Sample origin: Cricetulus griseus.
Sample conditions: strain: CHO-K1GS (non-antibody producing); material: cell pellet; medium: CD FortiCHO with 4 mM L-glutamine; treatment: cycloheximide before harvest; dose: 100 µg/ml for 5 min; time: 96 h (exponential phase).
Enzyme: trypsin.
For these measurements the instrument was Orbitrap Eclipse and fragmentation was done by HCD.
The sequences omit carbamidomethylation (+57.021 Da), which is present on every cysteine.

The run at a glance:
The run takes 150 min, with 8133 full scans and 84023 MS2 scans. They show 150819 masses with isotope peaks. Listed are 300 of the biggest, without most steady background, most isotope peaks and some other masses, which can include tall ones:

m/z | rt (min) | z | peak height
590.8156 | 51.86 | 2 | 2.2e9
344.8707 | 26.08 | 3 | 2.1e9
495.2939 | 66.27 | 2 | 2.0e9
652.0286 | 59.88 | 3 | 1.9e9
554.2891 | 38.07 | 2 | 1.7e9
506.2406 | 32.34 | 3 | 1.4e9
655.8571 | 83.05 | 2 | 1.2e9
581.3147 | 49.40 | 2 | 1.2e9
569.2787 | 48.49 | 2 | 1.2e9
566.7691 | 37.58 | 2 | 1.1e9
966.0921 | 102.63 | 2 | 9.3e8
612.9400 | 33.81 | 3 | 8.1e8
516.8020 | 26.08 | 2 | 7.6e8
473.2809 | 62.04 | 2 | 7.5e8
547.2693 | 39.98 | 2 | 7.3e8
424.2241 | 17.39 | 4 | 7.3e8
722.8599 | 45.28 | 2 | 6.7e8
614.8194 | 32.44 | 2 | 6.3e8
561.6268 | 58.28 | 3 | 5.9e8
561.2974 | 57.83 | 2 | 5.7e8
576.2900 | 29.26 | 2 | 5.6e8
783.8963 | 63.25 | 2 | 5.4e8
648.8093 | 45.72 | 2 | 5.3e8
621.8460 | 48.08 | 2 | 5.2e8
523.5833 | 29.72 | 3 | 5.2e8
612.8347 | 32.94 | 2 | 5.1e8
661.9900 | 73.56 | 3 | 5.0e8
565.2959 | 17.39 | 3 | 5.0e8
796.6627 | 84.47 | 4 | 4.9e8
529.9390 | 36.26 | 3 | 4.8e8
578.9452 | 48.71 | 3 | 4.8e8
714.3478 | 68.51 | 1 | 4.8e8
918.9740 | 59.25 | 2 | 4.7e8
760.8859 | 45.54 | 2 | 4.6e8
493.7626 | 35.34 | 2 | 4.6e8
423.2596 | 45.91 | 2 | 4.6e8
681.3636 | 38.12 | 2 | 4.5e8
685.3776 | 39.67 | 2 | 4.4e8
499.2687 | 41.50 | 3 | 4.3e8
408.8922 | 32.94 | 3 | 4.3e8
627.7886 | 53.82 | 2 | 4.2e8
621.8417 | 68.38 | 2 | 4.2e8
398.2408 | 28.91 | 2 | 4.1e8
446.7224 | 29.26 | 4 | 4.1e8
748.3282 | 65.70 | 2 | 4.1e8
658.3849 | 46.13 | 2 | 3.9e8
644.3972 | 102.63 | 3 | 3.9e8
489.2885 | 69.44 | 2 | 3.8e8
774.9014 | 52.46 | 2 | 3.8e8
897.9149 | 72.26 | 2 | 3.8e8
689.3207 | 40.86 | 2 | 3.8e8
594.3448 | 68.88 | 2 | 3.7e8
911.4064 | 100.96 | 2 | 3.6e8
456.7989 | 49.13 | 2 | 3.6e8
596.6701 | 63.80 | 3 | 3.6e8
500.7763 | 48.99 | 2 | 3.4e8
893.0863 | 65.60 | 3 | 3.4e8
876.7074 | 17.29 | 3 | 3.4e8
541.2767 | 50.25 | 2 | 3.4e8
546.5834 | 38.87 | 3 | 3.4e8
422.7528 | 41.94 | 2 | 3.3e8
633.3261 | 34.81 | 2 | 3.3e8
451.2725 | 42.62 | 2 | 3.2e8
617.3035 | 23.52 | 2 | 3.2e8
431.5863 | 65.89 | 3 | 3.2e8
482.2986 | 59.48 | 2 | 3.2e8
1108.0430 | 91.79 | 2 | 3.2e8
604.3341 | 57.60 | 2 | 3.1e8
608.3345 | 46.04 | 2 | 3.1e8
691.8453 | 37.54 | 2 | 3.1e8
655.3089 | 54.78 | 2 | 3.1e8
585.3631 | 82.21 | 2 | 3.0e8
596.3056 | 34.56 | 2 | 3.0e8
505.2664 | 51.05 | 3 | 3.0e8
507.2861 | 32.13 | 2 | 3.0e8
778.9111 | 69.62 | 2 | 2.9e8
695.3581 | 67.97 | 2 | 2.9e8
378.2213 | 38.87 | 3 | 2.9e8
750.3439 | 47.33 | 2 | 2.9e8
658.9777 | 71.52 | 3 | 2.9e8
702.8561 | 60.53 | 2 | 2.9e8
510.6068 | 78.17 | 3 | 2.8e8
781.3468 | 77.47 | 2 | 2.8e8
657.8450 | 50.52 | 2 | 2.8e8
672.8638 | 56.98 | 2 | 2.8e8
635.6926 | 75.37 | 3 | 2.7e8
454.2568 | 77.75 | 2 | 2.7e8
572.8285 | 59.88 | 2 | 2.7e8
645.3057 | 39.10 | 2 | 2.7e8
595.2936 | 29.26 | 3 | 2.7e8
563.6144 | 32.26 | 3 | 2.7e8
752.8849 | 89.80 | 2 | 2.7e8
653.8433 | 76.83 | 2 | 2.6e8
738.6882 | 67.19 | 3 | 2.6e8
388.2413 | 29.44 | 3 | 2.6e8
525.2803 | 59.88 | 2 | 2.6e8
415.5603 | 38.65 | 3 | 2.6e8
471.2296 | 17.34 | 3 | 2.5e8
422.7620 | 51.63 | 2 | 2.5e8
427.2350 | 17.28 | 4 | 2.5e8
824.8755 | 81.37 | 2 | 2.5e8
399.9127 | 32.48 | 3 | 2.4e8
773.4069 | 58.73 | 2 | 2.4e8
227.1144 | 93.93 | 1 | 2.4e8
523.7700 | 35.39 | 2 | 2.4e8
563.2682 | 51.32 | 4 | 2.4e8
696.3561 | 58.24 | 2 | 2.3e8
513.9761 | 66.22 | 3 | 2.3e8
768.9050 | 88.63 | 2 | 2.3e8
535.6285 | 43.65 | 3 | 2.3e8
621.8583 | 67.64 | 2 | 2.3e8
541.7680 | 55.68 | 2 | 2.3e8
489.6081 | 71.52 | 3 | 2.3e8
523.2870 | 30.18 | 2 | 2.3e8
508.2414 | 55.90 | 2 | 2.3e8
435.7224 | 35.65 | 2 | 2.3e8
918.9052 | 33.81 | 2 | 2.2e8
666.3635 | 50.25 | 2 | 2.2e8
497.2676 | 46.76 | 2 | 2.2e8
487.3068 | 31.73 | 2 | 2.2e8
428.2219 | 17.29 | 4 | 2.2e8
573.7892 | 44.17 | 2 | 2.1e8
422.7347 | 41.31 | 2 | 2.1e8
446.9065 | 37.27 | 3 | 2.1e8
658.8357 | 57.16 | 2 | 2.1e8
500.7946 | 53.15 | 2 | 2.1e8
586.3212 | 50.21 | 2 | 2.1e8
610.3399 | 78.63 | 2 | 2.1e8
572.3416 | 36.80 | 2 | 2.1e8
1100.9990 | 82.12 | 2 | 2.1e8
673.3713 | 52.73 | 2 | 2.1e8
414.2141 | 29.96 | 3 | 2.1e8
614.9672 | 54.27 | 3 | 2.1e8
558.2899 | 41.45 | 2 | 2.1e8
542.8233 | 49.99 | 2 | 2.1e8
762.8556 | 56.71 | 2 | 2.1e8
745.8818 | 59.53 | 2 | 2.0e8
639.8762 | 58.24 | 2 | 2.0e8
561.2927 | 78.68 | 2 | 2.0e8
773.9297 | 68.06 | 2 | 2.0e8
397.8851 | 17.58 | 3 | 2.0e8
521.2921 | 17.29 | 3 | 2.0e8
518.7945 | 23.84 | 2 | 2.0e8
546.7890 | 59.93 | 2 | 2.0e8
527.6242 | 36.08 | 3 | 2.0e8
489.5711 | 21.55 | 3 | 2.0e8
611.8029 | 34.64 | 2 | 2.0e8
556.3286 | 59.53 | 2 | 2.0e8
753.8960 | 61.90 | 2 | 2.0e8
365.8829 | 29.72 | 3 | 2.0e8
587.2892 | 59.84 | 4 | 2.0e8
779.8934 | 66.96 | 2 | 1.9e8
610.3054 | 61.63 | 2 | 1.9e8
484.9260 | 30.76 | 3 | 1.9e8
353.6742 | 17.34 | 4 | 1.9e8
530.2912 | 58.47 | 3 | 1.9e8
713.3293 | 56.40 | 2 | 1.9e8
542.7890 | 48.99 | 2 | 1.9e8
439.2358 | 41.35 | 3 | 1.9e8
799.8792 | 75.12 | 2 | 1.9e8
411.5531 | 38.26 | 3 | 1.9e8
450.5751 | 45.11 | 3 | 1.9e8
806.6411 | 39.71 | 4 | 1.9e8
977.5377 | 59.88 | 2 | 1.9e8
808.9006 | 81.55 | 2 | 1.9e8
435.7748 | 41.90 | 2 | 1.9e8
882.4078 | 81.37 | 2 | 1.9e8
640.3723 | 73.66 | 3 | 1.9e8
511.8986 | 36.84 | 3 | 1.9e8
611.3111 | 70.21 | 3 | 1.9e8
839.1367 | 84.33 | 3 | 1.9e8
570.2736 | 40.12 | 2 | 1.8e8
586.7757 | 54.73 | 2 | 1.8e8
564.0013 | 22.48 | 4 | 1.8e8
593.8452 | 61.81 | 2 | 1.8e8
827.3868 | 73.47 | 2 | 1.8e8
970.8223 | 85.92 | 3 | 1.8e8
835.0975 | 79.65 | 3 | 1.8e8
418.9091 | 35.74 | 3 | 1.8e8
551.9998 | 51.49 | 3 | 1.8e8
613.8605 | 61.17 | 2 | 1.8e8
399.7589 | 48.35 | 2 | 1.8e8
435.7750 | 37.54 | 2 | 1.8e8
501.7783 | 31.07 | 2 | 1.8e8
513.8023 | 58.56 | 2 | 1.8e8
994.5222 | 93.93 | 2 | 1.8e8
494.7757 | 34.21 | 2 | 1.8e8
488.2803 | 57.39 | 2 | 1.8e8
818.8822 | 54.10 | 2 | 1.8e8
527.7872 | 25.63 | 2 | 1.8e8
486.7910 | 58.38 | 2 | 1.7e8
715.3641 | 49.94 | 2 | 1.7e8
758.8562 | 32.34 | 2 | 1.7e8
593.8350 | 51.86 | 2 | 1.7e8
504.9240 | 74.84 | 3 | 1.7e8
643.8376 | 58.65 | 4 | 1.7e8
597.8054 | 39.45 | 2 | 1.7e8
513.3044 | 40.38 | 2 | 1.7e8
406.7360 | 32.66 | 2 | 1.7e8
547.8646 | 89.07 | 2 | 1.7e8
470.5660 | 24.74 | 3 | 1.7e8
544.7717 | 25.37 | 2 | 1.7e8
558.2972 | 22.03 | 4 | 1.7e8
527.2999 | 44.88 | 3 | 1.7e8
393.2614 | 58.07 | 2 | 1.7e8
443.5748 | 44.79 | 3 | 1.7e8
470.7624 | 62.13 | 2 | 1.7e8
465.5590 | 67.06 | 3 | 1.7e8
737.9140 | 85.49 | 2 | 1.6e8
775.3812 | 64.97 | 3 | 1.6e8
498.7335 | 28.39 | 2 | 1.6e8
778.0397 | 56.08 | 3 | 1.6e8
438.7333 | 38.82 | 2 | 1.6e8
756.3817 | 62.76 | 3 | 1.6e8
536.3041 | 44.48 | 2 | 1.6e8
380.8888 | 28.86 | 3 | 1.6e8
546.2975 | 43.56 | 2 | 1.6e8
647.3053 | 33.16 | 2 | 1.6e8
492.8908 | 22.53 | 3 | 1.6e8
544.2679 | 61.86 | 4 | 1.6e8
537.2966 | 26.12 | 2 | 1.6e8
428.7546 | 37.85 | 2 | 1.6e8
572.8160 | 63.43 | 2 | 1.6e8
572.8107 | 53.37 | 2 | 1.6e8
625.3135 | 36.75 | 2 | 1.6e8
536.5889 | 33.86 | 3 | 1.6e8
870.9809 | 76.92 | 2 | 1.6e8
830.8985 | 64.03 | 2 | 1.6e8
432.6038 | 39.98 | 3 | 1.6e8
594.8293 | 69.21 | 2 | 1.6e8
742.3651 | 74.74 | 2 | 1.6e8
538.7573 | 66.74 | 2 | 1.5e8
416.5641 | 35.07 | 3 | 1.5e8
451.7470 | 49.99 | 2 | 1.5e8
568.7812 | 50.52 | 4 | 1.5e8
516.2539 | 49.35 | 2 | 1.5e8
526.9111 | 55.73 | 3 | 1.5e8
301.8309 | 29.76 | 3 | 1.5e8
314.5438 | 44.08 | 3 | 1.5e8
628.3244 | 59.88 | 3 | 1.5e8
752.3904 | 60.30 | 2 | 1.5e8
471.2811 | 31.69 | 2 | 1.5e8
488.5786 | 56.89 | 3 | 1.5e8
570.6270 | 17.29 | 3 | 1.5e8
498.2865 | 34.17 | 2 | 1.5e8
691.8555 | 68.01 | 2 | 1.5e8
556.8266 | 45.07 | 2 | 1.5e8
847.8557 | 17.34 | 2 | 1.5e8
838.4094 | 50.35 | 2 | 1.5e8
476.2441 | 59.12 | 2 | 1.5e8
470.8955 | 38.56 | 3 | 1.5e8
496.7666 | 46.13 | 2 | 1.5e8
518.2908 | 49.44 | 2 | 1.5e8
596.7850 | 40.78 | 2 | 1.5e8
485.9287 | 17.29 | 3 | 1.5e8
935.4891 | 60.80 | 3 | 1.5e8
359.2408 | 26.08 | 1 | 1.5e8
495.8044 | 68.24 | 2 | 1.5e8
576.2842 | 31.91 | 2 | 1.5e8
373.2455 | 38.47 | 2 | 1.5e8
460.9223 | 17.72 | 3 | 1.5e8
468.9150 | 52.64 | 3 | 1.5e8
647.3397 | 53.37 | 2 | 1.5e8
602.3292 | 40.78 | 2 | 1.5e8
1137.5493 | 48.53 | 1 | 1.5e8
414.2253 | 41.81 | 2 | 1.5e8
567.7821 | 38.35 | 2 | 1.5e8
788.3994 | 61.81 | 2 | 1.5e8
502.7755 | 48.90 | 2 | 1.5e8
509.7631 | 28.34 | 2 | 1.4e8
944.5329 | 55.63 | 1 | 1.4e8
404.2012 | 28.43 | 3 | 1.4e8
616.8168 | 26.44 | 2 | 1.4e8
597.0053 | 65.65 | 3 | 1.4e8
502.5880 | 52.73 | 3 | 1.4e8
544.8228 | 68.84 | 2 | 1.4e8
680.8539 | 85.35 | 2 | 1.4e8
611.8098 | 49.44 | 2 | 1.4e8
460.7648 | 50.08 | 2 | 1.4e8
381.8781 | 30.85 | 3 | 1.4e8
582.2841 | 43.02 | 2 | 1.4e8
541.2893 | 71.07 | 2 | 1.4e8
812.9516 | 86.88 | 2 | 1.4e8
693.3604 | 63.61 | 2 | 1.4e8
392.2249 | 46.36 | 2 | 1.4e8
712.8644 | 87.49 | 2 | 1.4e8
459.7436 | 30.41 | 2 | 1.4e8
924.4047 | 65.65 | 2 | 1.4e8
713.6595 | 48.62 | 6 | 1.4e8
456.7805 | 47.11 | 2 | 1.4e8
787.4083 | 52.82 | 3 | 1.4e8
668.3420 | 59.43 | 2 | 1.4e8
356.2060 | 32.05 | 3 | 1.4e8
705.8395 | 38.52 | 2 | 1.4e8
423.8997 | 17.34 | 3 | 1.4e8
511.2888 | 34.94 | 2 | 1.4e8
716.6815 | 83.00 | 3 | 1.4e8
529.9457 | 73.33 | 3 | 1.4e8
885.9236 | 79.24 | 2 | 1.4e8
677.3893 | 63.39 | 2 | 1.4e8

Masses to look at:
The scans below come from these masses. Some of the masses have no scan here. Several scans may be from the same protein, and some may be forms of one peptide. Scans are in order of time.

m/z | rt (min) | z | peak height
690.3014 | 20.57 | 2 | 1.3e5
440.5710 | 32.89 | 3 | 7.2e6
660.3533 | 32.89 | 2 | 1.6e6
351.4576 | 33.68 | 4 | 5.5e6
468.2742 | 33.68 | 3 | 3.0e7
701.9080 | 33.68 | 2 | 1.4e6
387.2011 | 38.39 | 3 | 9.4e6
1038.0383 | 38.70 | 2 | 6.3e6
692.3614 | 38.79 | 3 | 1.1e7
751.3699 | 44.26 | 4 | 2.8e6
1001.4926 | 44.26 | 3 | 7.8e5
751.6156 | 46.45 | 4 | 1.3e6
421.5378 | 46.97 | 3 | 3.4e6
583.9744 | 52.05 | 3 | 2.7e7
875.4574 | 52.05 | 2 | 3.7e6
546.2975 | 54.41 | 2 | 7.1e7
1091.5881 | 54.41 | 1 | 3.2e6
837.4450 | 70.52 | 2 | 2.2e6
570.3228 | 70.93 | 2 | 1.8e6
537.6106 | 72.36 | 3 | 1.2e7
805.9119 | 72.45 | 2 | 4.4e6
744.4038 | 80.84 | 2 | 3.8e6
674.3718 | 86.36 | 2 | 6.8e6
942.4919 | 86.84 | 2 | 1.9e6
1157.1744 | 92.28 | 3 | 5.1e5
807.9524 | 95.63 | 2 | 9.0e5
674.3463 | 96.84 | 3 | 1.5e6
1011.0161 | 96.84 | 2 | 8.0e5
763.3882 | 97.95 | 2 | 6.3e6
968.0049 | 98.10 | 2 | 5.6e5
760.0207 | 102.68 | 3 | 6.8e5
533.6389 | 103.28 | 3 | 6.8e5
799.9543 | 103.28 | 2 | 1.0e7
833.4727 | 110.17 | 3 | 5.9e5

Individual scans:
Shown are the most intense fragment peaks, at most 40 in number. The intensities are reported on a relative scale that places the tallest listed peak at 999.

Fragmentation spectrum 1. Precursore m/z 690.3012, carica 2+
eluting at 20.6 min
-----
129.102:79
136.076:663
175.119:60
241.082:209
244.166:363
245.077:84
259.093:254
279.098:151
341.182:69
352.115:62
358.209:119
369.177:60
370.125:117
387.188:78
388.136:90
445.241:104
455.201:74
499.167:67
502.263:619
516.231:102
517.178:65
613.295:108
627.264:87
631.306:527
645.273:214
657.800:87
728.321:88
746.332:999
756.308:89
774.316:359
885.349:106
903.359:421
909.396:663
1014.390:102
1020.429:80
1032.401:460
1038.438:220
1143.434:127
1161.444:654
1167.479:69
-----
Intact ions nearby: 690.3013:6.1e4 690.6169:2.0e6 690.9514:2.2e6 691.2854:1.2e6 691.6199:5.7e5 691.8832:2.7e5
Top candidate: not identified
Some peaks fit a peptide that may have been co-isolated: KEEEEEEEEYDEGSNPK/3 at m/z 690.62, with y2 244.17, y3 358.21, b3 387.19, y4 445.24, y5 502.26, b4 516.23, y6 631.31, b5 645.27, y7 746.33, b6 774.32, b7 903.36, y8 909.40, b8 1032.40, y9 1038.44, b9 1161.44, y10 1167.48

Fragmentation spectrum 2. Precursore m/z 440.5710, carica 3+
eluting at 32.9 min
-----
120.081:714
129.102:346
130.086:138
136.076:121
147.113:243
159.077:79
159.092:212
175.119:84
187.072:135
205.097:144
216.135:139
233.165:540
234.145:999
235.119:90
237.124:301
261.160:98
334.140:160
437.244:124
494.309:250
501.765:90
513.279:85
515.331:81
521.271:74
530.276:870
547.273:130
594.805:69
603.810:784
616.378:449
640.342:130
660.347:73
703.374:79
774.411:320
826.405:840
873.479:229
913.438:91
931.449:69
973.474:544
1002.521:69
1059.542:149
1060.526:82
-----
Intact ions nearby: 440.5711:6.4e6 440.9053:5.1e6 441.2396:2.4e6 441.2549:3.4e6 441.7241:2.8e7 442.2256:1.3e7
Top candidate: IFGEVARPTDSK (prob. 99%)
Protein: Small ribosomal subunit protein mS33 (Mrps33, G3HGK4)
What each peak is:
120.08	F immonium
129.10	y1-H2O
130.09	y1-NH3
147.11	y1
159.08	int GE-CO
187.07	int GE
205.10	int FG
216.14	y2-H2O
233.17	a2
234.15	y2
261.16	b2
334.14	int FGE
437.24	y8++
501.77	y9++
521.27	y10-H2O++
530.28	y10++
547.27	y5
594.81	y11-H2O++
603.81	y11++
703.37	y6
774.41	y7
873.48	y8
1002.52	y9
1059.54	y10

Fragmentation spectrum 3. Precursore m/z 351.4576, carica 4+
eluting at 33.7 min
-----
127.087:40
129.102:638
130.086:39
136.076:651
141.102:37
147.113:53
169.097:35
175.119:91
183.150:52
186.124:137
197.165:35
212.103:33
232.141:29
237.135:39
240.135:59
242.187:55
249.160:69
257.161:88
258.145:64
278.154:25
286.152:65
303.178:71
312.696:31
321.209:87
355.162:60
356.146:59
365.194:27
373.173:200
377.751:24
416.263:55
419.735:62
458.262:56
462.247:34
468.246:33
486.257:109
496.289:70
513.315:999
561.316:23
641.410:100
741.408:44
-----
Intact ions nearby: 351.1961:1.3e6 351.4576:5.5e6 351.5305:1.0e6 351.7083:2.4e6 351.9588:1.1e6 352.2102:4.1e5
Top candidate: KEDLYLKPIQR (prob. 99%)
Protein: Elongation factor 2 (EEF2, P09445)
What each peak is:
136.08	Y immonium
175.12	y1
240.14	b2-H2O
242.19	int LK
257.16	y4++
258.15	b2
286.15	y2-NH3
303.18	y2
312.70	y5-NH3++
321.21	y5++
355.16	b3-H2O
356.15	b3-NH3
373.17	b3
377.75	y6++
416.26	y3
458.26	a4
468.25	b4-H2O
486.26	b4
496.29	y4-NH3
513.32	y4
641.41	y5

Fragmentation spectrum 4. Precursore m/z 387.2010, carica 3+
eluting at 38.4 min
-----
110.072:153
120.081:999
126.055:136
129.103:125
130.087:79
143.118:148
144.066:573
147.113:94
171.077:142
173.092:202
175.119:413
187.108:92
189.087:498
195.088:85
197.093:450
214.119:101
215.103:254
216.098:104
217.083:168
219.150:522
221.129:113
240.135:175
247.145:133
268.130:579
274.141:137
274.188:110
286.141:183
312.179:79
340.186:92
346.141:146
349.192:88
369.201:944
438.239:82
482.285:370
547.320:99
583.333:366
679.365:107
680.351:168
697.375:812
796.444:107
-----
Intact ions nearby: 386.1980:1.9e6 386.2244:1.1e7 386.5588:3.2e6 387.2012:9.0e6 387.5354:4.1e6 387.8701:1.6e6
Top candidate: DTFVNTIGHR (prob. 99%)
Protein: Enoyl-CoA delta isomerase 1, mitochondrial (Eci1, A0A9J7JXD7)
What each peak is:
110.07	H immonium
120.08	F immonium
175.12	y1
189.09	a2
195.09	int GH
214.12	int VN
216.10	int NT
217.08	b2
219.15	int FV-CO
247.15	int FV
312.18	y2
340.19	y6-H2O++
346.14	b3-H2O
349.19	y6++
369.20	y3
482.29	y4
583.33	y5
679.37	y6-H2O
680.35	y6-NH3
697.38	y6
796.44	y7

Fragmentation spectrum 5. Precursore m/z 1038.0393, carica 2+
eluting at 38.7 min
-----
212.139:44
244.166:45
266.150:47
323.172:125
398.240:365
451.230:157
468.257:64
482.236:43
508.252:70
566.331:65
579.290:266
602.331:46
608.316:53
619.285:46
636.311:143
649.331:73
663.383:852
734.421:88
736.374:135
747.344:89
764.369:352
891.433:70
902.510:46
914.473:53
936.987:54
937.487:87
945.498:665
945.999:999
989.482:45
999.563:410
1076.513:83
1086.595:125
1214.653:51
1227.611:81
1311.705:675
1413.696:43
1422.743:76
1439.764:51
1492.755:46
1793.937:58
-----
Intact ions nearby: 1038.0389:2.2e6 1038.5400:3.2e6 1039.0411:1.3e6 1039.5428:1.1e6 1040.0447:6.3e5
Top candidate: GGAPPQQQPGASPPAAPPAPGPK (prob. 99%)
Protein: glutaminase (A0A8C2M5K9)
What each peak is:
244.17	y2
266.15	int APP
323.17	int PPQ
398.24	y4
451.23	int PPQQ
482.24	int PQQQ
508.25	b6
566.33	y6
579.29	int PPQQQ
608.32	a7
619.29	b7-NH3
636.31	b7
663.38	y7
734.42	y8
736.37	a8
747.34	b8-NH3
764.37	b8
902.51	y10
936.99	y20-NH3++
937.49	y20-NH3++ M+1
945.50	y20++
946.00	y20++ M+1
989.48	b11
999.56	y11
1076.51	b12
1086.60	y12
1214.65	y14
1311.71	y15
1422.74	y16-NH3
1439.76	y16

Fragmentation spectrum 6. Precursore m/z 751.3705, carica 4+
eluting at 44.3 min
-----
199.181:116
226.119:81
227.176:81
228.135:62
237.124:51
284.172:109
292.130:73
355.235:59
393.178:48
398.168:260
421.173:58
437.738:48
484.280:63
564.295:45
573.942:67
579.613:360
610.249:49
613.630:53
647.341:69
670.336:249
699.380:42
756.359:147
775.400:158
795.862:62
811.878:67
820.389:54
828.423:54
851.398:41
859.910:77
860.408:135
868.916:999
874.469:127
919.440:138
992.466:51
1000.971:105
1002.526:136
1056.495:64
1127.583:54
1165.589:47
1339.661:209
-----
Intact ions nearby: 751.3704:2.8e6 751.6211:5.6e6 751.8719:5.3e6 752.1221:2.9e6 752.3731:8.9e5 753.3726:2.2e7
Top candidate: ILQEYQVQYTPQGDPDNGKESQTVHK (prob. 99%)
Protein: glutaminase (A0A8C2M5K9)
What each peak is:
199.18	a2
226.12	int PQ
227.18	b2
228.14	int QV
284.17	y2
292.13	int YQ
355.24	b3
393.18	int QYT
398.17	int PQGD
421.17	int QEY
484.28	b4
564.30	y10++
579.61	y16+++
610.25	int PQGDPD
647.34	b5
670.34	y12++
699.38	y6
756.36	y14++
775.40	b6
811.88	y15-NH3++
820.39	y15++
828.42	y7
859.91	y16-H2O++
860.41	y16-NH3++
868.92	y16++
874.47	b7
919.44	y17++
992.47	y18-NH3++
1000.97	y18++
1002.53	b8
1056.50	y19-NH3++
1127.58	y10
1165.59	b9
1339.66	y12

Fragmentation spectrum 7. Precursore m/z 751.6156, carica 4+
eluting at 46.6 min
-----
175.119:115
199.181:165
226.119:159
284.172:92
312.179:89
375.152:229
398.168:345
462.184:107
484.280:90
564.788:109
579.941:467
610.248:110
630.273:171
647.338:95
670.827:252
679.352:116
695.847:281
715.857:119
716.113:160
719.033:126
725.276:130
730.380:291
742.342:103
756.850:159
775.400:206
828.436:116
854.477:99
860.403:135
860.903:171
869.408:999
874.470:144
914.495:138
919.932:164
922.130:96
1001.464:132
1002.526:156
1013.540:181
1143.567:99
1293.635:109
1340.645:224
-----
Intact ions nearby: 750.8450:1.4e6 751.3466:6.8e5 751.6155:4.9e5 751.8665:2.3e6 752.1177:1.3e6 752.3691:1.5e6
Compared with scan 6, this peptide measures about 0.98 Da heavier. The peaks in common include that scan's b4, b5, b6, b7, b8 and y2. Shifted by that mass, divided by the ion's charge: that scan's y10++ to 564.79, y12 to 1340.65, y12++ to 670.83, y14++ to 756.85, y16++ to 869.41.
Top candidate: ILQEYQVQYTPQGDPDN[+0.9840]GKESQTVHK (prob. 98%)
Protein: glutaminase (A0A8C2M5K9)
What each peak is:
199.18	a2
226.12	int PQ
284.17	y2
398.17	int PQGD
484.28	b4
564.79	y10++
579.94	y16+++
610.25	int PQGDPD
647.34	b5
670.83	y12++
756.85	y14++
775.40	b6
860.40	y16-H2O++
860.90	y16-H2O++ M+1
869.41	y16++
874.47	b7
919.93	y17++
1001.46	y18++
1002.53	b8
1013.54	y9
1340.65	y12

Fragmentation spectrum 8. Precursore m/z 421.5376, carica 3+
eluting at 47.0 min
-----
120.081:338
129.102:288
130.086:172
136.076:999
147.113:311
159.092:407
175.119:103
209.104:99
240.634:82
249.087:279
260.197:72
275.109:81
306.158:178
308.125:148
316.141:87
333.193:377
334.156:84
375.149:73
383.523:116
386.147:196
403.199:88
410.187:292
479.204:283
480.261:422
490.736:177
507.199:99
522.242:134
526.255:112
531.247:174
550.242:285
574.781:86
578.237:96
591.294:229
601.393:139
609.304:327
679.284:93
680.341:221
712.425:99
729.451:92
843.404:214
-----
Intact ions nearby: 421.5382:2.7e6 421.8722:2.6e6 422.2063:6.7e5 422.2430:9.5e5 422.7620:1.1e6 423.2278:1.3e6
Top candidate: NPAHYAEFWK (prob. 99%)
Protein: Enoyl-CoA delta isomerase 1, mitochondrial (Eci1, A0A9J7JXD7)
What each peak is:
120.08	F immonium
129.10	y1-H2O
130.09	y1-NH3
136.08	Y immonium
147.11	y1
159.09	W immonium
209.10	int AH
240.63	y3++
306.16	int PAH
333.19	y2
334.16	int FW
383.52	y9+++
480.26	y3
490.74	y7++
526.26	y8++
550.24	b9-NH3++
574.78	y9++
591.29	y4-H2O
609.30	y4
680.34	y5
843.40	y6

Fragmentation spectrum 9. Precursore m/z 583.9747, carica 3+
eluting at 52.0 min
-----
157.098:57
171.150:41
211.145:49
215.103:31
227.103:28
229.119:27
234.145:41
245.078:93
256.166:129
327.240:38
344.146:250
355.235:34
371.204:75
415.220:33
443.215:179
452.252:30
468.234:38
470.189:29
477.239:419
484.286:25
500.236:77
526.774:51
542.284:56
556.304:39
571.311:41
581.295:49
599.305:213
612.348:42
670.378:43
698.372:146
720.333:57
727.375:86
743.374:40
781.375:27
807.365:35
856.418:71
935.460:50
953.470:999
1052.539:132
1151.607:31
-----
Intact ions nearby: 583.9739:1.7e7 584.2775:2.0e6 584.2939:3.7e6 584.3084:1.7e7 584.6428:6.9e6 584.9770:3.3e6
Top candidate: VGVVDEVVPEDQIHSK (prob. 99%)
Protein: Enoyl-CoA delta isomerase 1, mitochondrial (Eci1, A0A9J7JXD7)
What each peak is:
157.10	b2
215.10	int VD
227.10	int PE
229.12	int EV
234.15	y2
245.08	int DE
256.17	b3
327.24	a4
344.15	int VDE
355.24	b4
371.20	y3
443.22	int VVDE
452.25	b5-H2O
468.23	y8-H2O++
470.19	int PEDQ
477.24	y8++
484.29	y4
526.77	y9++
571.31	a6
581.30	b6-H2O
599.31	b6
612.35	y5
670.38	a7
698.37	b7
720.33	int PEDQIH
727.38	y6
856.42	y7
935.46	y8-H2O
953.47	y8
1052.54	y9
1151.61	y10

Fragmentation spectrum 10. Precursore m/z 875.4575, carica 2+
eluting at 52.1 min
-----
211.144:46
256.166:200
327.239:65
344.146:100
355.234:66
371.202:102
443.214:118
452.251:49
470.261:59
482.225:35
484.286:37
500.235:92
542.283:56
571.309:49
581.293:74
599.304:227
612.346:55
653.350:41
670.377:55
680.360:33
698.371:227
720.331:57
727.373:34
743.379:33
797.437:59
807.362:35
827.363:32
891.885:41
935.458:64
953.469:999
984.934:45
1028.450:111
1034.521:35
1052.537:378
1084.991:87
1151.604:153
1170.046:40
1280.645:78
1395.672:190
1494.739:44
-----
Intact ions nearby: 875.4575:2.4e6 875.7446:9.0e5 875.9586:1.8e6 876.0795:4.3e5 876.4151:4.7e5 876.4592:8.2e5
The same neutral mass as scan 9, at another charge and at about the same time. Shared peaks include that scan's b7, y3, y4, y5, y6, y8, y9 and y10.
Top candidate: VGVVDEVVPEDQIHSK (prob. 99%)
Protein: Enoyl-CoA delta isomerase 1, mitochondrial (Eci1, A0A9J7JXD7)
What each peak is:
256.17	b3
327.24	a4
344.15	int VDE
355.23	b4
371.20	y3
443.21	int VVDE
452.25	b5-H2O
470.26	b5
484.29	y4
571.31	a6
581.29	b6-H2O
599.30	b6
612.35	y5
670.38	a7
680.36	b7-H2O
698.37	b7
720.33	int PEDQIH
727.37	y6
797.44	b8
935.46	y8-H2O
953.47	y8
1034.52	y9-H2O
1052.54	y9
1151.60	y10
1280.65	y11
1395.67	y12
1494.74	y13

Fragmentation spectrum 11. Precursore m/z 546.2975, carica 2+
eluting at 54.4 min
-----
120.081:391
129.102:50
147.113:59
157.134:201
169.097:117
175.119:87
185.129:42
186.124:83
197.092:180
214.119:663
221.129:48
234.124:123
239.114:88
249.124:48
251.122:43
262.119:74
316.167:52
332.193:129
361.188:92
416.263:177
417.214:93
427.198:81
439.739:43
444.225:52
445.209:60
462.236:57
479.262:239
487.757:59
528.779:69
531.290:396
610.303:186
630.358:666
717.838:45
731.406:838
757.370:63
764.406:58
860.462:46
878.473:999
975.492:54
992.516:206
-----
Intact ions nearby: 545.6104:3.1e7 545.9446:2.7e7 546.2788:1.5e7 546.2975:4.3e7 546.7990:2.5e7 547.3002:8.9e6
Top candidate: VNFTVDQIR (prob. 99%)
Protein: Elongation factor 2 (EEF2, P09445)
What each peak is:
120.08	F immonium
175.12	y1
186.12	a2
197.09	b2-NH3
214.12	b2
221.13	int FT-CO
234.12	int NF-CO
249.12	int FT
262.12	int NF
361.19	b3
416.26	y3
439.74	y7++
444.23	b4-H2O
445.21	b4-NH3
462.24	b4
487.76	y8-H2O++
531.29	y4
630.36	y5
731.41	y6
860.46	y7-H2O
878.47	y7
975.49	y8-NH3
992.52	y8
Apparently also in the isolation window: AITHLNNNFMFGQK/3 at m/z 545.61, with y1 147.11, b2 185.13, y3 332.19, y4 479.26, y5 610.30, y6 757.37, b7 764.41

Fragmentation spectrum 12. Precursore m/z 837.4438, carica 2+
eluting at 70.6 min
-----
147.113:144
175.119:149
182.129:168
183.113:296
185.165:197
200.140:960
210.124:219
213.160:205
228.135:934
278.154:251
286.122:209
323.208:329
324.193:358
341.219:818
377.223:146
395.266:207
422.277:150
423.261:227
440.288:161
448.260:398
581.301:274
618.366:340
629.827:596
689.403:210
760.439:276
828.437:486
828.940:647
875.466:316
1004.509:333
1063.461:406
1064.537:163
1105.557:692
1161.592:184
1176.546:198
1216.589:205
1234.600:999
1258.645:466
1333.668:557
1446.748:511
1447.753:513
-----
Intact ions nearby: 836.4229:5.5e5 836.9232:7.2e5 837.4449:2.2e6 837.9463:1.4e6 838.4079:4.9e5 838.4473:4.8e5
Top candidate: QVLVETEDAAGIAVMK (prob. 99%)
Protein: Enoyl-CoA delta isomerase 1, mitochondrial (Eci1, A0A9J7JXD7)
What each peak is:
147.11	y1
185.17	int VL-CO
200.14	a2
210.12	b2-H2O
213.16	int VL
228.14	b2
278.15	y2
323.21	b3-H2O
324.19	b3-NH3
341.22	b3
377.22	y3
422.28	b4-H2O
423.26	b4-NH3
440.29	b4
448.26	y4
618.37	y6
689.40	y7
760.44	y8
828.44	precursor-H2O++
828.94	precursor-H2O++ M+1
875.47	y9
1004.51	y10
1105.56	y11
1216.59	y12-H2O
1234.60	y12
1333.67	y13
1446.75	y14
1447.75	y14 M+1

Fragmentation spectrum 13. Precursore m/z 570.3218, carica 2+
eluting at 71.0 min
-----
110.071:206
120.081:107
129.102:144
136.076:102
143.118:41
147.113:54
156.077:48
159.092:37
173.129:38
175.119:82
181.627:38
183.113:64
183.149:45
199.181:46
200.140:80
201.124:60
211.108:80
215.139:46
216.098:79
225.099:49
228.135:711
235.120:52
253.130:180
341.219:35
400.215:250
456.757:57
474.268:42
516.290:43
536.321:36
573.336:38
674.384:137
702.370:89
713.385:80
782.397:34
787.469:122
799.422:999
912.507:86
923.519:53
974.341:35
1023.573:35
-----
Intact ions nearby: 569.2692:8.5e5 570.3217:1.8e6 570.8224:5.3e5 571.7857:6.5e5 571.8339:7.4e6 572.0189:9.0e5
Top candidate: LNIPWNNIR (prob. 99%)
Protein: L-aminoadipate-semialdehyde dehydrogenase-phosphopantetheinyl transferase (Aasdhppt, G3HPN1)
What each peak is:
159.09	W immonium
175.12	y1
200.14	a2
211.11	b2-NH3
228.14	b2
341.22	b3
400.22	y6++
456.76	y7++
516.29	y4
702.37	y5
782.40	y6-NH3
799.42	y6
912.51	y7

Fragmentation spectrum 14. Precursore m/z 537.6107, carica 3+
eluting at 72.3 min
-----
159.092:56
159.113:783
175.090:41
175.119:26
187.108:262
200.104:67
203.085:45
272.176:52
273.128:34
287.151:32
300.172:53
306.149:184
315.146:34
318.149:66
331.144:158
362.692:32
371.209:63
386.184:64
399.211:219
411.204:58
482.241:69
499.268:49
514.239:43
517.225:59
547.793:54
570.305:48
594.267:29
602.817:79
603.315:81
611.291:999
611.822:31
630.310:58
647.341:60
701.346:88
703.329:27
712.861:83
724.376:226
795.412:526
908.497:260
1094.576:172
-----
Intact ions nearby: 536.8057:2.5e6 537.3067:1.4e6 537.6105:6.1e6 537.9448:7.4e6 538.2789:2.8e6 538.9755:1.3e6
Top candidate: SVMAQWLAIPDHSR (prob. 99%)
Protein: Enoyl-CoA delta isomerase 1, mitochondrial (Eci1, A0A9J7JXD7)
What each peak is:
159.09	W immonium
159.11	a2
175.09	int MA-CO
175.12	y1
187.11	b2
200.10	int AQ
203.09	int MA
272.18	int WL-CO
287.15	int QW-CO
300.17	int WL
306.15	y5++
315.15	int QW
318.15	b3
331.14	int MAQ
362.69	y6++
371.21	int WLA
386.18	int AQW
399.21	y3
499.27	int AQWL
514.24	y4
517.23	int MAQW
547.79	y9++
594.27	y5-NH3
602.82	y10-H2O++
603.32	y10-H2O++ M+1
611.29	y5
611.82	y10++
647.34	y11++
703.33	b6
712.86	y12++
724.38	y6
795.41	y7
908.50	y8
1094.58	y9

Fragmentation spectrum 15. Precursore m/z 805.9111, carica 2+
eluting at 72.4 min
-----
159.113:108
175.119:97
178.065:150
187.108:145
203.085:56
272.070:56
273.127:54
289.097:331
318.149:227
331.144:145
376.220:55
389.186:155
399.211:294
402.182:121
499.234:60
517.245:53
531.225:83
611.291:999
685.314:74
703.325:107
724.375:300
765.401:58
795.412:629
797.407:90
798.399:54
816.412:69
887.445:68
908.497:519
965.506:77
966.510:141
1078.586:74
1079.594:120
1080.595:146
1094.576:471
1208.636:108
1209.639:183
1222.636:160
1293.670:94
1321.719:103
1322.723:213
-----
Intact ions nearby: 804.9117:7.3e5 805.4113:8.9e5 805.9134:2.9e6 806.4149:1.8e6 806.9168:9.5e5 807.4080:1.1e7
Same neutral mass as scan 14, in a different charge state and at about the same time. Shared peaks include scan 14's b6, y1, y3, y5, y6, y7, y8 and y9.
Top candidate: SVMAQWLAIPDHSR (prob. 99%)
Protein: Enoyl-CoA delta isomerase 1, mitochondrial (Eci1, A0A9J7JXD7)
What each peak is:
159.11	a2
175.12	y1
187.11	b2
203.09	int MA
318.15	b3
331.14	int MAQ
389.19	b4
399.21	y3
499.23	b5-H2O
517.25	b5
611.29	y5
685.31	b6-H2O
703.33	b6
724.38	y6
795.41	y7
798.40	b7-H2O
816.41	b7
887.45	b8
908.50	y8
1094.58	y9
1222.64	y10
1293.67	y11
Apparently also in the isolation window: CQLEINFNTLQTK/2 at m/z 804.91, with b2 289.10, y3 376.22, b3 402.18, b4 531.23, y8 965.51, y9 1078.59

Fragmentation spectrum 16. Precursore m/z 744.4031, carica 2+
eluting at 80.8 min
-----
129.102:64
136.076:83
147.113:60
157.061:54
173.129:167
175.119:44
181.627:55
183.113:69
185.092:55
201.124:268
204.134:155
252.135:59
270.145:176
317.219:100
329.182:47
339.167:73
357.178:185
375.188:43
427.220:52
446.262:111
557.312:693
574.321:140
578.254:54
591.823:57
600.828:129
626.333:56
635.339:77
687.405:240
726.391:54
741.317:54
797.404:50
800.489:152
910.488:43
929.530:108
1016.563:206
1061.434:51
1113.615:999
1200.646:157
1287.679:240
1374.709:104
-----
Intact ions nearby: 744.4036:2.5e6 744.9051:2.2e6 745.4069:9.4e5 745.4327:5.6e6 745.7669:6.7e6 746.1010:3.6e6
Top candidate: LSSSPSEILQELGK (prob. 99%)
Protein: glutaminase (A0A8C2M5K9)
What each peak is:
129.10	y1-H2O
147.11	y1
173.13	a2
183.11	b2-H2O
185.09	int SP
201.12	b2
204.13	y2
270.15	b3-H2O
317.22	y3
357.18	b4-H2O
375.19	b4
427.22	int PSEI
446.26	y4
557.31	y10++
574.32	y5
591.82	y11-H2O++
600.83	y11++
635.34	y12-H2O++
687.41	y6
800.49	y7
929.53	y8
1016.56	y9
1113.62	y10
1200.65	y11
1287.68	y12
1374.71	y13

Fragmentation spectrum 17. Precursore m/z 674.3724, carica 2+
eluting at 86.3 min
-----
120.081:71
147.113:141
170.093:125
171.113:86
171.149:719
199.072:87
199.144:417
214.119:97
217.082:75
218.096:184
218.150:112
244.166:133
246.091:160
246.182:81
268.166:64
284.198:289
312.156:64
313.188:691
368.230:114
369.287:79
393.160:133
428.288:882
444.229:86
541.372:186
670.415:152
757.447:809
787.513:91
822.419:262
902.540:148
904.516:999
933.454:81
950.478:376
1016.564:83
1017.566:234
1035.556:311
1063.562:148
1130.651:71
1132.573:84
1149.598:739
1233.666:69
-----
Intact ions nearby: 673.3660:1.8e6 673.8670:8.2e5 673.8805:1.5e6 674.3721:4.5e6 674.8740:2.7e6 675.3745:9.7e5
Top candidate: VVNMFSELPLAK (prob. 99%)
Protein: Small ribosomal subunit protein mS33 (Mrps33, G3HGK4)
What each peak is:
120.08	F immonium
147.11	y1
171.15	a2
199.07	int SE-H2O
199.14	b2
214.12	int VN
217.08	int SE
218.10	int NM-CO
218.15	y2
246.09	int NM
313.19	b3
393.16	int NMF
428.29	y4
444.23	b4
541.37	y5
670.42	y6
757.45	y7
904.52	y8
1035.56	y9
1132.57	y10-NH3
1149.60	y10
Apparently also in the isolation window: IGLIQFCLSAPK/2 at m/z 673.88, with b2 171.11, y2 244.17, b3 284.20, y7 822.42, y8 950.48, y9 1063.56, y11 1233.67

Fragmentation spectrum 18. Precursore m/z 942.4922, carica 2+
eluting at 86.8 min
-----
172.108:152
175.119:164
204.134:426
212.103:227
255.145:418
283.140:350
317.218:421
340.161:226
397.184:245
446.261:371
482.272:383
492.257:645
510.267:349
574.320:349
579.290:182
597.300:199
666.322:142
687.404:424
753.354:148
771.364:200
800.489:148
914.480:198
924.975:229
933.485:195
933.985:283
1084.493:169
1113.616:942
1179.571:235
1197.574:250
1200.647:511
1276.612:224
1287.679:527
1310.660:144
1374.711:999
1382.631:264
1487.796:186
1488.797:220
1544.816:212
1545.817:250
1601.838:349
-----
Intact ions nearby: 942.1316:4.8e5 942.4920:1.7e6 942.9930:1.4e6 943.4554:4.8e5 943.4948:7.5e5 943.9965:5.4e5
Relative to scan 16, this peptide measures about 396.18 Da heavier. The peaks in common include scan 16's y4, y5, y6, y7, y10, y11, y12 and y13. Moved by the same mass: that scan's b2 to 597.30 (b8 here), b4 to 771.36 (b10 here).
Top candidate: GPGAGGLSSSPSEILQELGK (prob. 98%)
Protein: glutaminase (A0A8C2M5K9)
What each peak is:
204.13	y2
212.10	b3
255.15	a4
283.14	b4
317.22	y3
340.16	b5
397.18	b6
446.26	y4
482.27	a7
492.26	b7-H2O
510.27	b7
574.32	y5
579.29	b8-H2O
597.30	b8
666.32	b9-H2O
687.40	y6
753.35	b10-H2O
771.36	b10
800.49	y7
933.49	precursor-H2O++
933.99	precursor-NH3++
1084.49	b13
1113.62	y10
1179.57	b14-H2O
1197.57	b14
1200.65	y11
1287.68	y12
1310.66	b15
1374.71	y13
1487.80	y14
1488.80	y14 M+1
1544.82	y15
1545.82	y15 M+1
1601.84	y16

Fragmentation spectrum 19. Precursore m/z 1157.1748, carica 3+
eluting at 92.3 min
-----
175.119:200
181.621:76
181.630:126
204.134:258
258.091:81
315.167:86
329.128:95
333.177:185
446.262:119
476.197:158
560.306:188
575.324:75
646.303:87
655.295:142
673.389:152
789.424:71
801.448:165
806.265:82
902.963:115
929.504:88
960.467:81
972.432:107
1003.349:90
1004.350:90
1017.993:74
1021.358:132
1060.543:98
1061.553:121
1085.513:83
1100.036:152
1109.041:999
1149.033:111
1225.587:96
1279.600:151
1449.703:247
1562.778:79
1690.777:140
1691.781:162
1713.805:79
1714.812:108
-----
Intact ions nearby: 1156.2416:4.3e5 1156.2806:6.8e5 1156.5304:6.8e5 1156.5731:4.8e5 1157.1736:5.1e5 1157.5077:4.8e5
Top candidate: DGCSEQESQPCAFIGIGNSDQEMQQLNLEGK (prob. 90%)
Protein: Recombining binding protein suppressor of hairless (Rbpj, A0A8C2M9S4)
What each peak is:
204.13	y2
315.17	y3-H2O
329.13	int PCA
333.18	y3
446.26	y4
476.20	int PCAF
560.31	y5
646.30	int PCAFIG
673.39	y6
801.45	y7
806.27	b7
929.50	y8
1003.35	b9-H2O
1004.35	b9-H2O M+1
1021.36	b9
1060.54	y9
1061.55	y9 M+1
1690.78	y15
1691.78	y15 M+1

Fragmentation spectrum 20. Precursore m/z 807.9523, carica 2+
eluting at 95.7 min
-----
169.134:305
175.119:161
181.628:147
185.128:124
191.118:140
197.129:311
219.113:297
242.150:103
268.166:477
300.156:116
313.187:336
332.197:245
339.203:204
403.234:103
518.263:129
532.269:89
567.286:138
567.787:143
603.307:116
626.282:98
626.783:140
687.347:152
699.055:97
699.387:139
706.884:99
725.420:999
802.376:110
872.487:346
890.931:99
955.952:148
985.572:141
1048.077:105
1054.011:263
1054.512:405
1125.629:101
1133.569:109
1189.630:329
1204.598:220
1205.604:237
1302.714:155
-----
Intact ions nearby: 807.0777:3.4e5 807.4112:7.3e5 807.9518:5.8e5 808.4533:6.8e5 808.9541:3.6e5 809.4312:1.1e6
Top candidate: ALQLGM[+15.9949]LFPPAEALK (prob. 90%)
Protein: Enoyl-CoA delta isomerase 1, mitochondrial (Eci1, A0A9J7JXD7)
What each peak is:
185.13	b2
313.19	b3
706.88	y13-H2O++
725.42	y7
872.49	y8
985.57	y9
1125.63	y11-CH4SO
1189.63	y11
1302.71	y12

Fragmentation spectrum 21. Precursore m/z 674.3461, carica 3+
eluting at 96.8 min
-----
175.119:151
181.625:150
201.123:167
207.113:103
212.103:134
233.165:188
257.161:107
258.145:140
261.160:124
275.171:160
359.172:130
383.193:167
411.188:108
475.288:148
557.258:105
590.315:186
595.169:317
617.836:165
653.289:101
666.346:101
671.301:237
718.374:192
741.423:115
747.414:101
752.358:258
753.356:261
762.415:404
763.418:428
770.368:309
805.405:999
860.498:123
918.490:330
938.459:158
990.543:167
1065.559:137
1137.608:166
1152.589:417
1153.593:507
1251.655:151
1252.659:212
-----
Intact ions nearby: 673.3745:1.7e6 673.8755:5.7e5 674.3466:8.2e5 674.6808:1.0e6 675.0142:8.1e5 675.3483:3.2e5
Top candidate: EADIQNVVSFISQDSIQK (prob. 99%)
Protein: a variant or close relative of Enoyl-CoA delta isomerase 1, mitochondrial (Eci1, A0A9J7JXD7)
What each peak is:
201.12	int IS
233.17	int FI-CO
257.16	y2-H2O
258.15	y2-NH3
261.16	int FI
275.17	y2
411.19	b4-H2O
475.29	y4
557.26	b5
590.32	y5
653.29	b6-H2O
671.30	b6
718.37	y6
752.36	b7-H2O
770.37	b7
805.41	y7
918.49	y8
938.46	b9-H2O
1065.56	y9
1152.59	y10
1153.59	y10 M+1
1251.66	y11
1252.66	y11 M+1

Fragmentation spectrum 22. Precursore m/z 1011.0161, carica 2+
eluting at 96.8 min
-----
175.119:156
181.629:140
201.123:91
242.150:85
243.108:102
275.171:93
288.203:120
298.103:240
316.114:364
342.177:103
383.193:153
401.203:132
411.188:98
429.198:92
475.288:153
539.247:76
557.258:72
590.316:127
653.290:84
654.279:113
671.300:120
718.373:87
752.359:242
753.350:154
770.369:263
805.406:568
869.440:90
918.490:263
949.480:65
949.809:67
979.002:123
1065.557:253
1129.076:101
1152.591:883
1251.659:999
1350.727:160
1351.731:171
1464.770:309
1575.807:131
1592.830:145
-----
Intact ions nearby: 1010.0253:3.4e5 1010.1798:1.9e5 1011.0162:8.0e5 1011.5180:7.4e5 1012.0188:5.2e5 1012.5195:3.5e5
Same neutral mass as scan 21, at another charge and at about the same time. The peaks in common include that scan's y4, y5, y6, y7, y8, y9, y10 and y11.
Top candidate: EADIQNVVSFISQDSIQK (prob. 99%)
Protein: a variant or close relative of Enoyl-CoA delta isomerase 1, mitochondrial (Eci1, A0A9J7JXD7)
What each peak is:
201.12	int IS
242.15	int IQ
243.11	int QN
275.17	y2
298.10	b3-H2O
316.11	b3
342.18	int QNV
401.20	a4
411.19	b4-H2O
429.20	b4
475.29	y4
539.25	b5-H2O
557.26	b5
590.32	y5
653.29	b6-H2O
654.28	b6-NH3
671.30	b6
718.37	y6
752.36	b7-H2O
770.37	b7
805.41	y7
869.44	b8
918.49	y8
1065.56	y9
1152.59	y10
1251.66	y11
1350.73	y12
1351.73	y12 M+1
1464.77	y13
1575.81	y14-NH3
1592.83	y14

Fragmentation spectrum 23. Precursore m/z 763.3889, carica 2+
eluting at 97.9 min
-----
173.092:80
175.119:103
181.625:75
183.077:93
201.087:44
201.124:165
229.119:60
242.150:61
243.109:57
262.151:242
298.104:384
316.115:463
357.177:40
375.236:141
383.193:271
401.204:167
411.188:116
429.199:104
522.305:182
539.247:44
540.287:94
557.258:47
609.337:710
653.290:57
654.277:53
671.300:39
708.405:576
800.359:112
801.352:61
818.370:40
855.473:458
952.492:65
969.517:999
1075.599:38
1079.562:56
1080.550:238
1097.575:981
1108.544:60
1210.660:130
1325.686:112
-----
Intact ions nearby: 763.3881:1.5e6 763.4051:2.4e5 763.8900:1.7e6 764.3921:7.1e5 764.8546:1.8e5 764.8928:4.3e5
Top candidate: EADIQNFVSFISR (prob. 99%)
Protein: Enoyl-CoA delta isomerase 1, mitochondrial (Eci1, A0A9J7JXD7)
What each peak is:
173.09	a2
175.12	y1
183.08	b2-H2O
201.09	b2
201.12	int IS
229.12	int DI
242.15	int IQ
243.11	int QN
262.15	y2
298.10	b3-H2O
316.12	b3
357.18	int DIQ
375.24	y3
401.20	a4
411.19	b4-H2O
429.20	b4
522.31	y4
539.25	b5-H2O
540.29	y9-H2O++
557.26	b5
609.34	y5
653.29	b6-H2O
654.28	b6-NH3
671.30	b6
708.41	y6
800.36	b7-H2O
818.37	b7
855.47	y7
952.49	y8-NH3
969.52	y8
1079.56	y9-H2O
1080.55	y9-NH3
1097.58	y9
1210.66	y10
1325.69	y11

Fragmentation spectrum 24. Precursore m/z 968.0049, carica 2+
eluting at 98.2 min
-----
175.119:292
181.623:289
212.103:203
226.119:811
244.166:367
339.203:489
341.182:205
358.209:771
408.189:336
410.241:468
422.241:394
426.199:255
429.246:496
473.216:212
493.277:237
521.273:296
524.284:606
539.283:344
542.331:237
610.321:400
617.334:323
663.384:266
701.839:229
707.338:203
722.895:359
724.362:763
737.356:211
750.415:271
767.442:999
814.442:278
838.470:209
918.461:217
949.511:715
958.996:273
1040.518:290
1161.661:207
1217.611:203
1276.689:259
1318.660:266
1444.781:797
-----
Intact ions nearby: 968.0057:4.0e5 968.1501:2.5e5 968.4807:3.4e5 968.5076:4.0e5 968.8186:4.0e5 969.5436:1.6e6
Top candidate: QTFNPADTNALVAAVAFGK (prob. 90%)
Protein: Mediator of RNA polymerase II transcription subunit 8 (Med8, A0A9J7JUH6)
What each peak is:
212.10	b2-H2O
422.24	y4
473.22	b4-H2O
663.38	y7
722.90	y15++
959.00	precursor-H2O++
1161.66	y12
1276.69	y13
1444.78	y15
Apparently also in the isolation window: GETHQGIGLFPSNFVTADLTAEPEMIK/3 at m/z 968.15, with y5 617.33, y8 918.46, b10 1040.52, y11 1217.61, y12 1318.66

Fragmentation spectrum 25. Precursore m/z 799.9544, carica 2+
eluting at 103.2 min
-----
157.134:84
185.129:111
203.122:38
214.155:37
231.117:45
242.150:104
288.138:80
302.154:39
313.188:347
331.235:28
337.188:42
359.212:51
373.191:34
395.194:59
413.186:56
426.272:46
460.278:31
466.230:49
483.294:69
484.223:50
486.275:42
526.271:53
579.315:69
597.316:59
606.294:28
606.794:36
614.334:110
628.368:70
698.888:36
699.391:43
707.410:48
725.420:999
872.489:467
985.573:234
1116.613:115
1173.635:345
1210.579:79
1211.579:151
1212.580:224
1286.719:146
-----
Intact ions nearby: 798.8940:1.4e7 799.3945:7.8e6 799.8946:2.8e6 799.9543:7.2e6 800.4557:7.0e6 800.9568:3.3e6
Compared with scan 20, this peptide measures about 16.00 Da lighter. The peaks in common include scan 20's b2, b3, y7, y8 and y9. Moved by the same mass: scan 20's y11 to 1173.64, y12 to 1286.72.
Top candidate: ALQLGMLFPPAEALK (prob. 99%)
Protein: Enoyl-CoA delta isomerase 1, mitochondrial (Eci1, A0A9J7JXD7)
What each peak is:
157.13	a2
185.13	b2
214.16	int LQ-CO
242.15	int LQ
302.15	int LGM
313.19	b3
331.24	y3
395.19	int PPAE
426.27	b4
460.28	y4
466.23	int PPAEA
483.29	b5
579.32	int PPAEAL
614.33	b6
628.37	y6
698.89	y13-H2O++
699.39	y13-H2O++ M+1
707.41	y7-H2O
725.42	y7
872.49	y8
985.57	y9
1116.61	y10
1173.64	y11
1286.72	y12

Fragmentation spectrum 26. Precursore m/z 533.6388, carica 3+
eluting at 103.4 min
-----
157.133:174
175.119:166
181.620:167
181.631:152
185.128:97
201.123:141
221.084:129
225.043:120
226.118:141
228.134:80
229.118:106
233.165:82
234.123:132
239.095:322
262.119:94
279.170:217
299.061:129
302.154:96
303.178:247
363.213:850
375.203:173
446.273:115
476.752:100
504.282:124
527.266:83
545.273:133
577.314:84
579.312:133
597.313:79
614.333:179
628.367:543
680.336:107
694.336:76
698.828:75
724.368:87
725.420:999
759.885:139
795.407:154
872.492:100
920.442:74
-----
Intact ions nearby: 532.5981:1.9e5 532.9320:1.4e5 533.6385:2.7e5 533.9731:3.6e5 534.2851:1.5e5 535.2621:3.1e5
Same neutral mass as scan 25, in a different charge state and at about the same time. The peaks in common include that scan's b2, b6, y6, y7 and y8.
Top candidate: ALQLGMLFPPAEALK (prob. 90%)
Protein: Enoyl-CoA delta isomerase 1, mitochondrial (Eci1, A0A9J7JXD7)
What each peak is:
157.13	a2
185.13	b2
302.15	int LGM
363.21	y7++
579.31	int PPAEAL
597.31	b6-NH3
614.33	b6
628.37	y6
725.42	y7
872.49	y8

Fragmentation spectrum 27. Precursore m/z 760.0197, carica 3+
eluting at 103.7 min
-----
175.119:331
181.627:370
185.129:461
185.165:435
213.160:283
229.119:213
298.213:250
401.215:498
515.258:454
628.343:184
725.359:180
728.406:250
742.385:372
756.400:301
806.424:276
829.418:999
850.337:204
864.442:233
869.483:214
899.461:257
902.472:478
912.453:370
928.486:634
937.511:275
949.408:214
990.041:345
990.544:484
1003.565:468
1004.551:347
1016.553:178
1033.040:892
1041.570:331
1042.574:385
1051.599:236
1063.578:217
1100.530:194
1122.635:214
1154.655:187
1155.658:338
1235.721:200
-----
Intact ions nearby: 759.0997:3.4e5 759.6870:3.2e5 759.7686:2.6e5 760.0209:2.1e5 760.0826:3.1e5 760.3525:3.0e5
Top candidate: not identified
Some peaks fit a peptide that may have been co-isolated: IAIPGLAGAGNSVLLVSNLNPER/3 at m/z 759.10, with y1 175.12, b2 185.13, b3 298.21, y3 401.22, y4 515.26, y5 628.34, y6 742.39, y7 829.42, y8 928.49, y9 1041.57, y10 1154.66

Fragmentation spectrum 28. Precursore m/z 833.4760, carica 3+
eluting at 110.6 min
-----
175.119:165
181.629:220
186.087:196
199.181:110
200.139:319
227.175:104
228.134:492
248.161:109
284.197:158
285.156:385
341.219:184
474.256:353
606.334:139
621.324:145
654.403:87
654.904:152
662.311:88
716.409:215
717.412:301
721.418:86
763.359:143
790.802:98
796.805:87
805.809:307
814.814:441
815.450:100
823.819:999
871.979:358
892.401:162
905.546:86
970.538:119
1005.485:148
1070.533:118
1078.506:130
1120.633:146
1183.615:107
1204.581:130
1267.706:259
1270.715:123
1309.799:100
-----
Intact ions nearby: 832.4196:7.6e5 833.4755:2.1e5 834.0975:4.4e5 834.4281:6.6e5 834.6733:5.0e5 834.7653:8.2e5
Top candidate: ILGLYPVPLDFPEIPHGVPLPSK (prob. 60%)
Protein: NADPH-dependent diflavin oxidoreductase 1 (Ndor1, G3IG41), if the peptide is right
What each peak is:
199.18	a2
227.18	b2
284.20	b3
871.98	y16++
970.54	b18-H2O++
1270.72	y12
Apparently also in the isolation window: ANVIFNTALGTIFGVK/2 at m/z 832.97, with b2 186.09, b3 285.16, y9 905.55, y11 1120.63, y12 1267.71

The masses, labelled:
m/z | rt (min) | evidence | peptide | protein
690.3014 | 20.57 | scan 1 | unknown | -
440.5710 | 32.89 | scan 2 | IFGEVARPTDSK | Mrps33
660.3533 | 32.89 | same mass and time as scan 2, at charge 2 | IFGEVARPTDSK | Mrps33
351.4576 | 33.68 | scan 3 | KEDLYLKPIQR | EEF2
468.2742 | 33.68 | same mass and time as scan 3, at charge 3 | KEDLYLKPIQR | EEF2
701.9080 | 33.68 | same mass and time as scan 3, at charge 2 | KEDLYLKPIQR | EEF2
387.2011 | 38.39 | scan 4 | DTFVNTIGHR | Eci1
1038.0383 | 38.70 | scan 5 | GGAPPQQQPGASPPAAPPAPGPK | glutaminase (A0A8C2M5K9)
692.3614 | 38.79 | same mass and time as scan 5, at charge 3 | GGAPPQQQPGASPPAAPPAPGPK | glutaminase (A0A8C2M5K9)
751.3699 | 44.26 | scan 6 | ILQEYQVQYTPQGDPDNGKESQTVHK | glutaminase (A0A8C2M5K9)
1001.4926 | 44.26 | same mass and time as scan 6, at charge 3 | ILQEYQVQYTPQGDPDNGKESQTVHK | glutaminase (A0A8C2M5K9)
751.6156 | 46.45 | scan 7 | ILQEYQVQYTPQGDPDN[+0.9840]GKESQTVHK | glutaminase (A0A8C2M5K9)
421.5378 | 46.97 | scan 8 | NPAHYAEFWK | Eci1
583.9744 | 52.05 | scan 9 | VGVVDEVVPEDQIHSK | Eci1
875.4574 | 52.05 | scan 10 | VGVVDEVVPEDQIHSK | Eci1
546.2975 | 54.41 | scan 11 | VNFTVDQIR | EEF2
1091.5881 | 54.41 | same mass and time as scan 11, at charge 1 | VNFTVDQIR | EEF2
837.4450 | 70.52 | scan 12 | QVLVETEDAAGIAVMK | Eci1
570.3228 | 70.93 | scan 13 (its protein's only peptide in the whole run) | LNIPWNNIR | Aasdhppt (rests on one peptide)
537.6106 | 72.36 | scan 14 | SVMAQWLAIPDHSR | Eci1
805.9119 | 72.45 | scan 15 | SVMAQWLAIPDHSR | Eci1
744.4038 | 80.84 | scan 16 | LSSSPSEILQELGK | glutaminase (A0A8C2M5K9)
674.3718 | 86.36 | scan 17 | VVNMFSELPLAK | Mrps33
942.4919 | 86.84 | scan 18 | GPGAGGLSSSPSEILQELGK | glutaminase (A0A8C2M5K9)
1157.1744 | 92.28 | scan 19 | DGCSEQESQPCAFIGIGNSDQEMQQLNLEGK | Rbpj
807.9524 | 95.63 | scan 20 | ALQLGM[+15.9949]LFPPAEALK | Eci1
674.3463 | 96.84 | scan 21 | EADIQNVVSFISQDSIQK | a variant or close relative of Eci1
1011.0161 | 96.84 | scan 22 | EADIQNVVSFISQDSIQK | a variant or close relative of Eci1
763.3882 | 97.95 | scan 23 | EADIQNFVSFISR | Eci1
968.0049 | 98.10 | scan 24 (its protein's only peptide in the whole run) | QTFNPADTNALVAAVAFGK | Med8 (rests on one peptide)
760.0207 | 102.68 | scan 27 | unknown | -
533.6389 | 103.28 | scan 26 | ALQLGMLFPPAEALK | Eci1
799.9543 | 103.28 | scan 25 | ALQLGMLFPPAEALK | Eci1
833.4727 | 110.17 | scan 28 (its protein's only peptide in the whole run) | ILGLYPVPLDFPEIPHGVPLPSK (uncertain) | Ndor1, if the peptide is right (rests on one peptide)

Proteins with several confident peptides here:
- Scans 2 and 17: 2 peptides of Small ribosomal subunit protein mS33 (Mrps33, G3HGK4). These scans cover residues 18-29 and 33-44 of its 107 residues.
- Scans 3 and 11: 2 peptides of Elongation factor 2 (EEF2, P09445). These scans cover residues 2-10 and 439-449 of its 858 residues.
- Scans 4, 8, 9, 10, 12, 14, 15, 20, 21, 22, 23, 25 and 26: 8 peptides of Enoyl-CoA delta isomerase 1, mitochondrial (Eci1, A0A9J7JXD7) or of its close relatives.
- Scans 5, 6, 7, 16 and 18: 4 peptides of glutaminase (A0A8C2M5K9). These scans cover residues 66-108 and 640-665 of its 671 residues.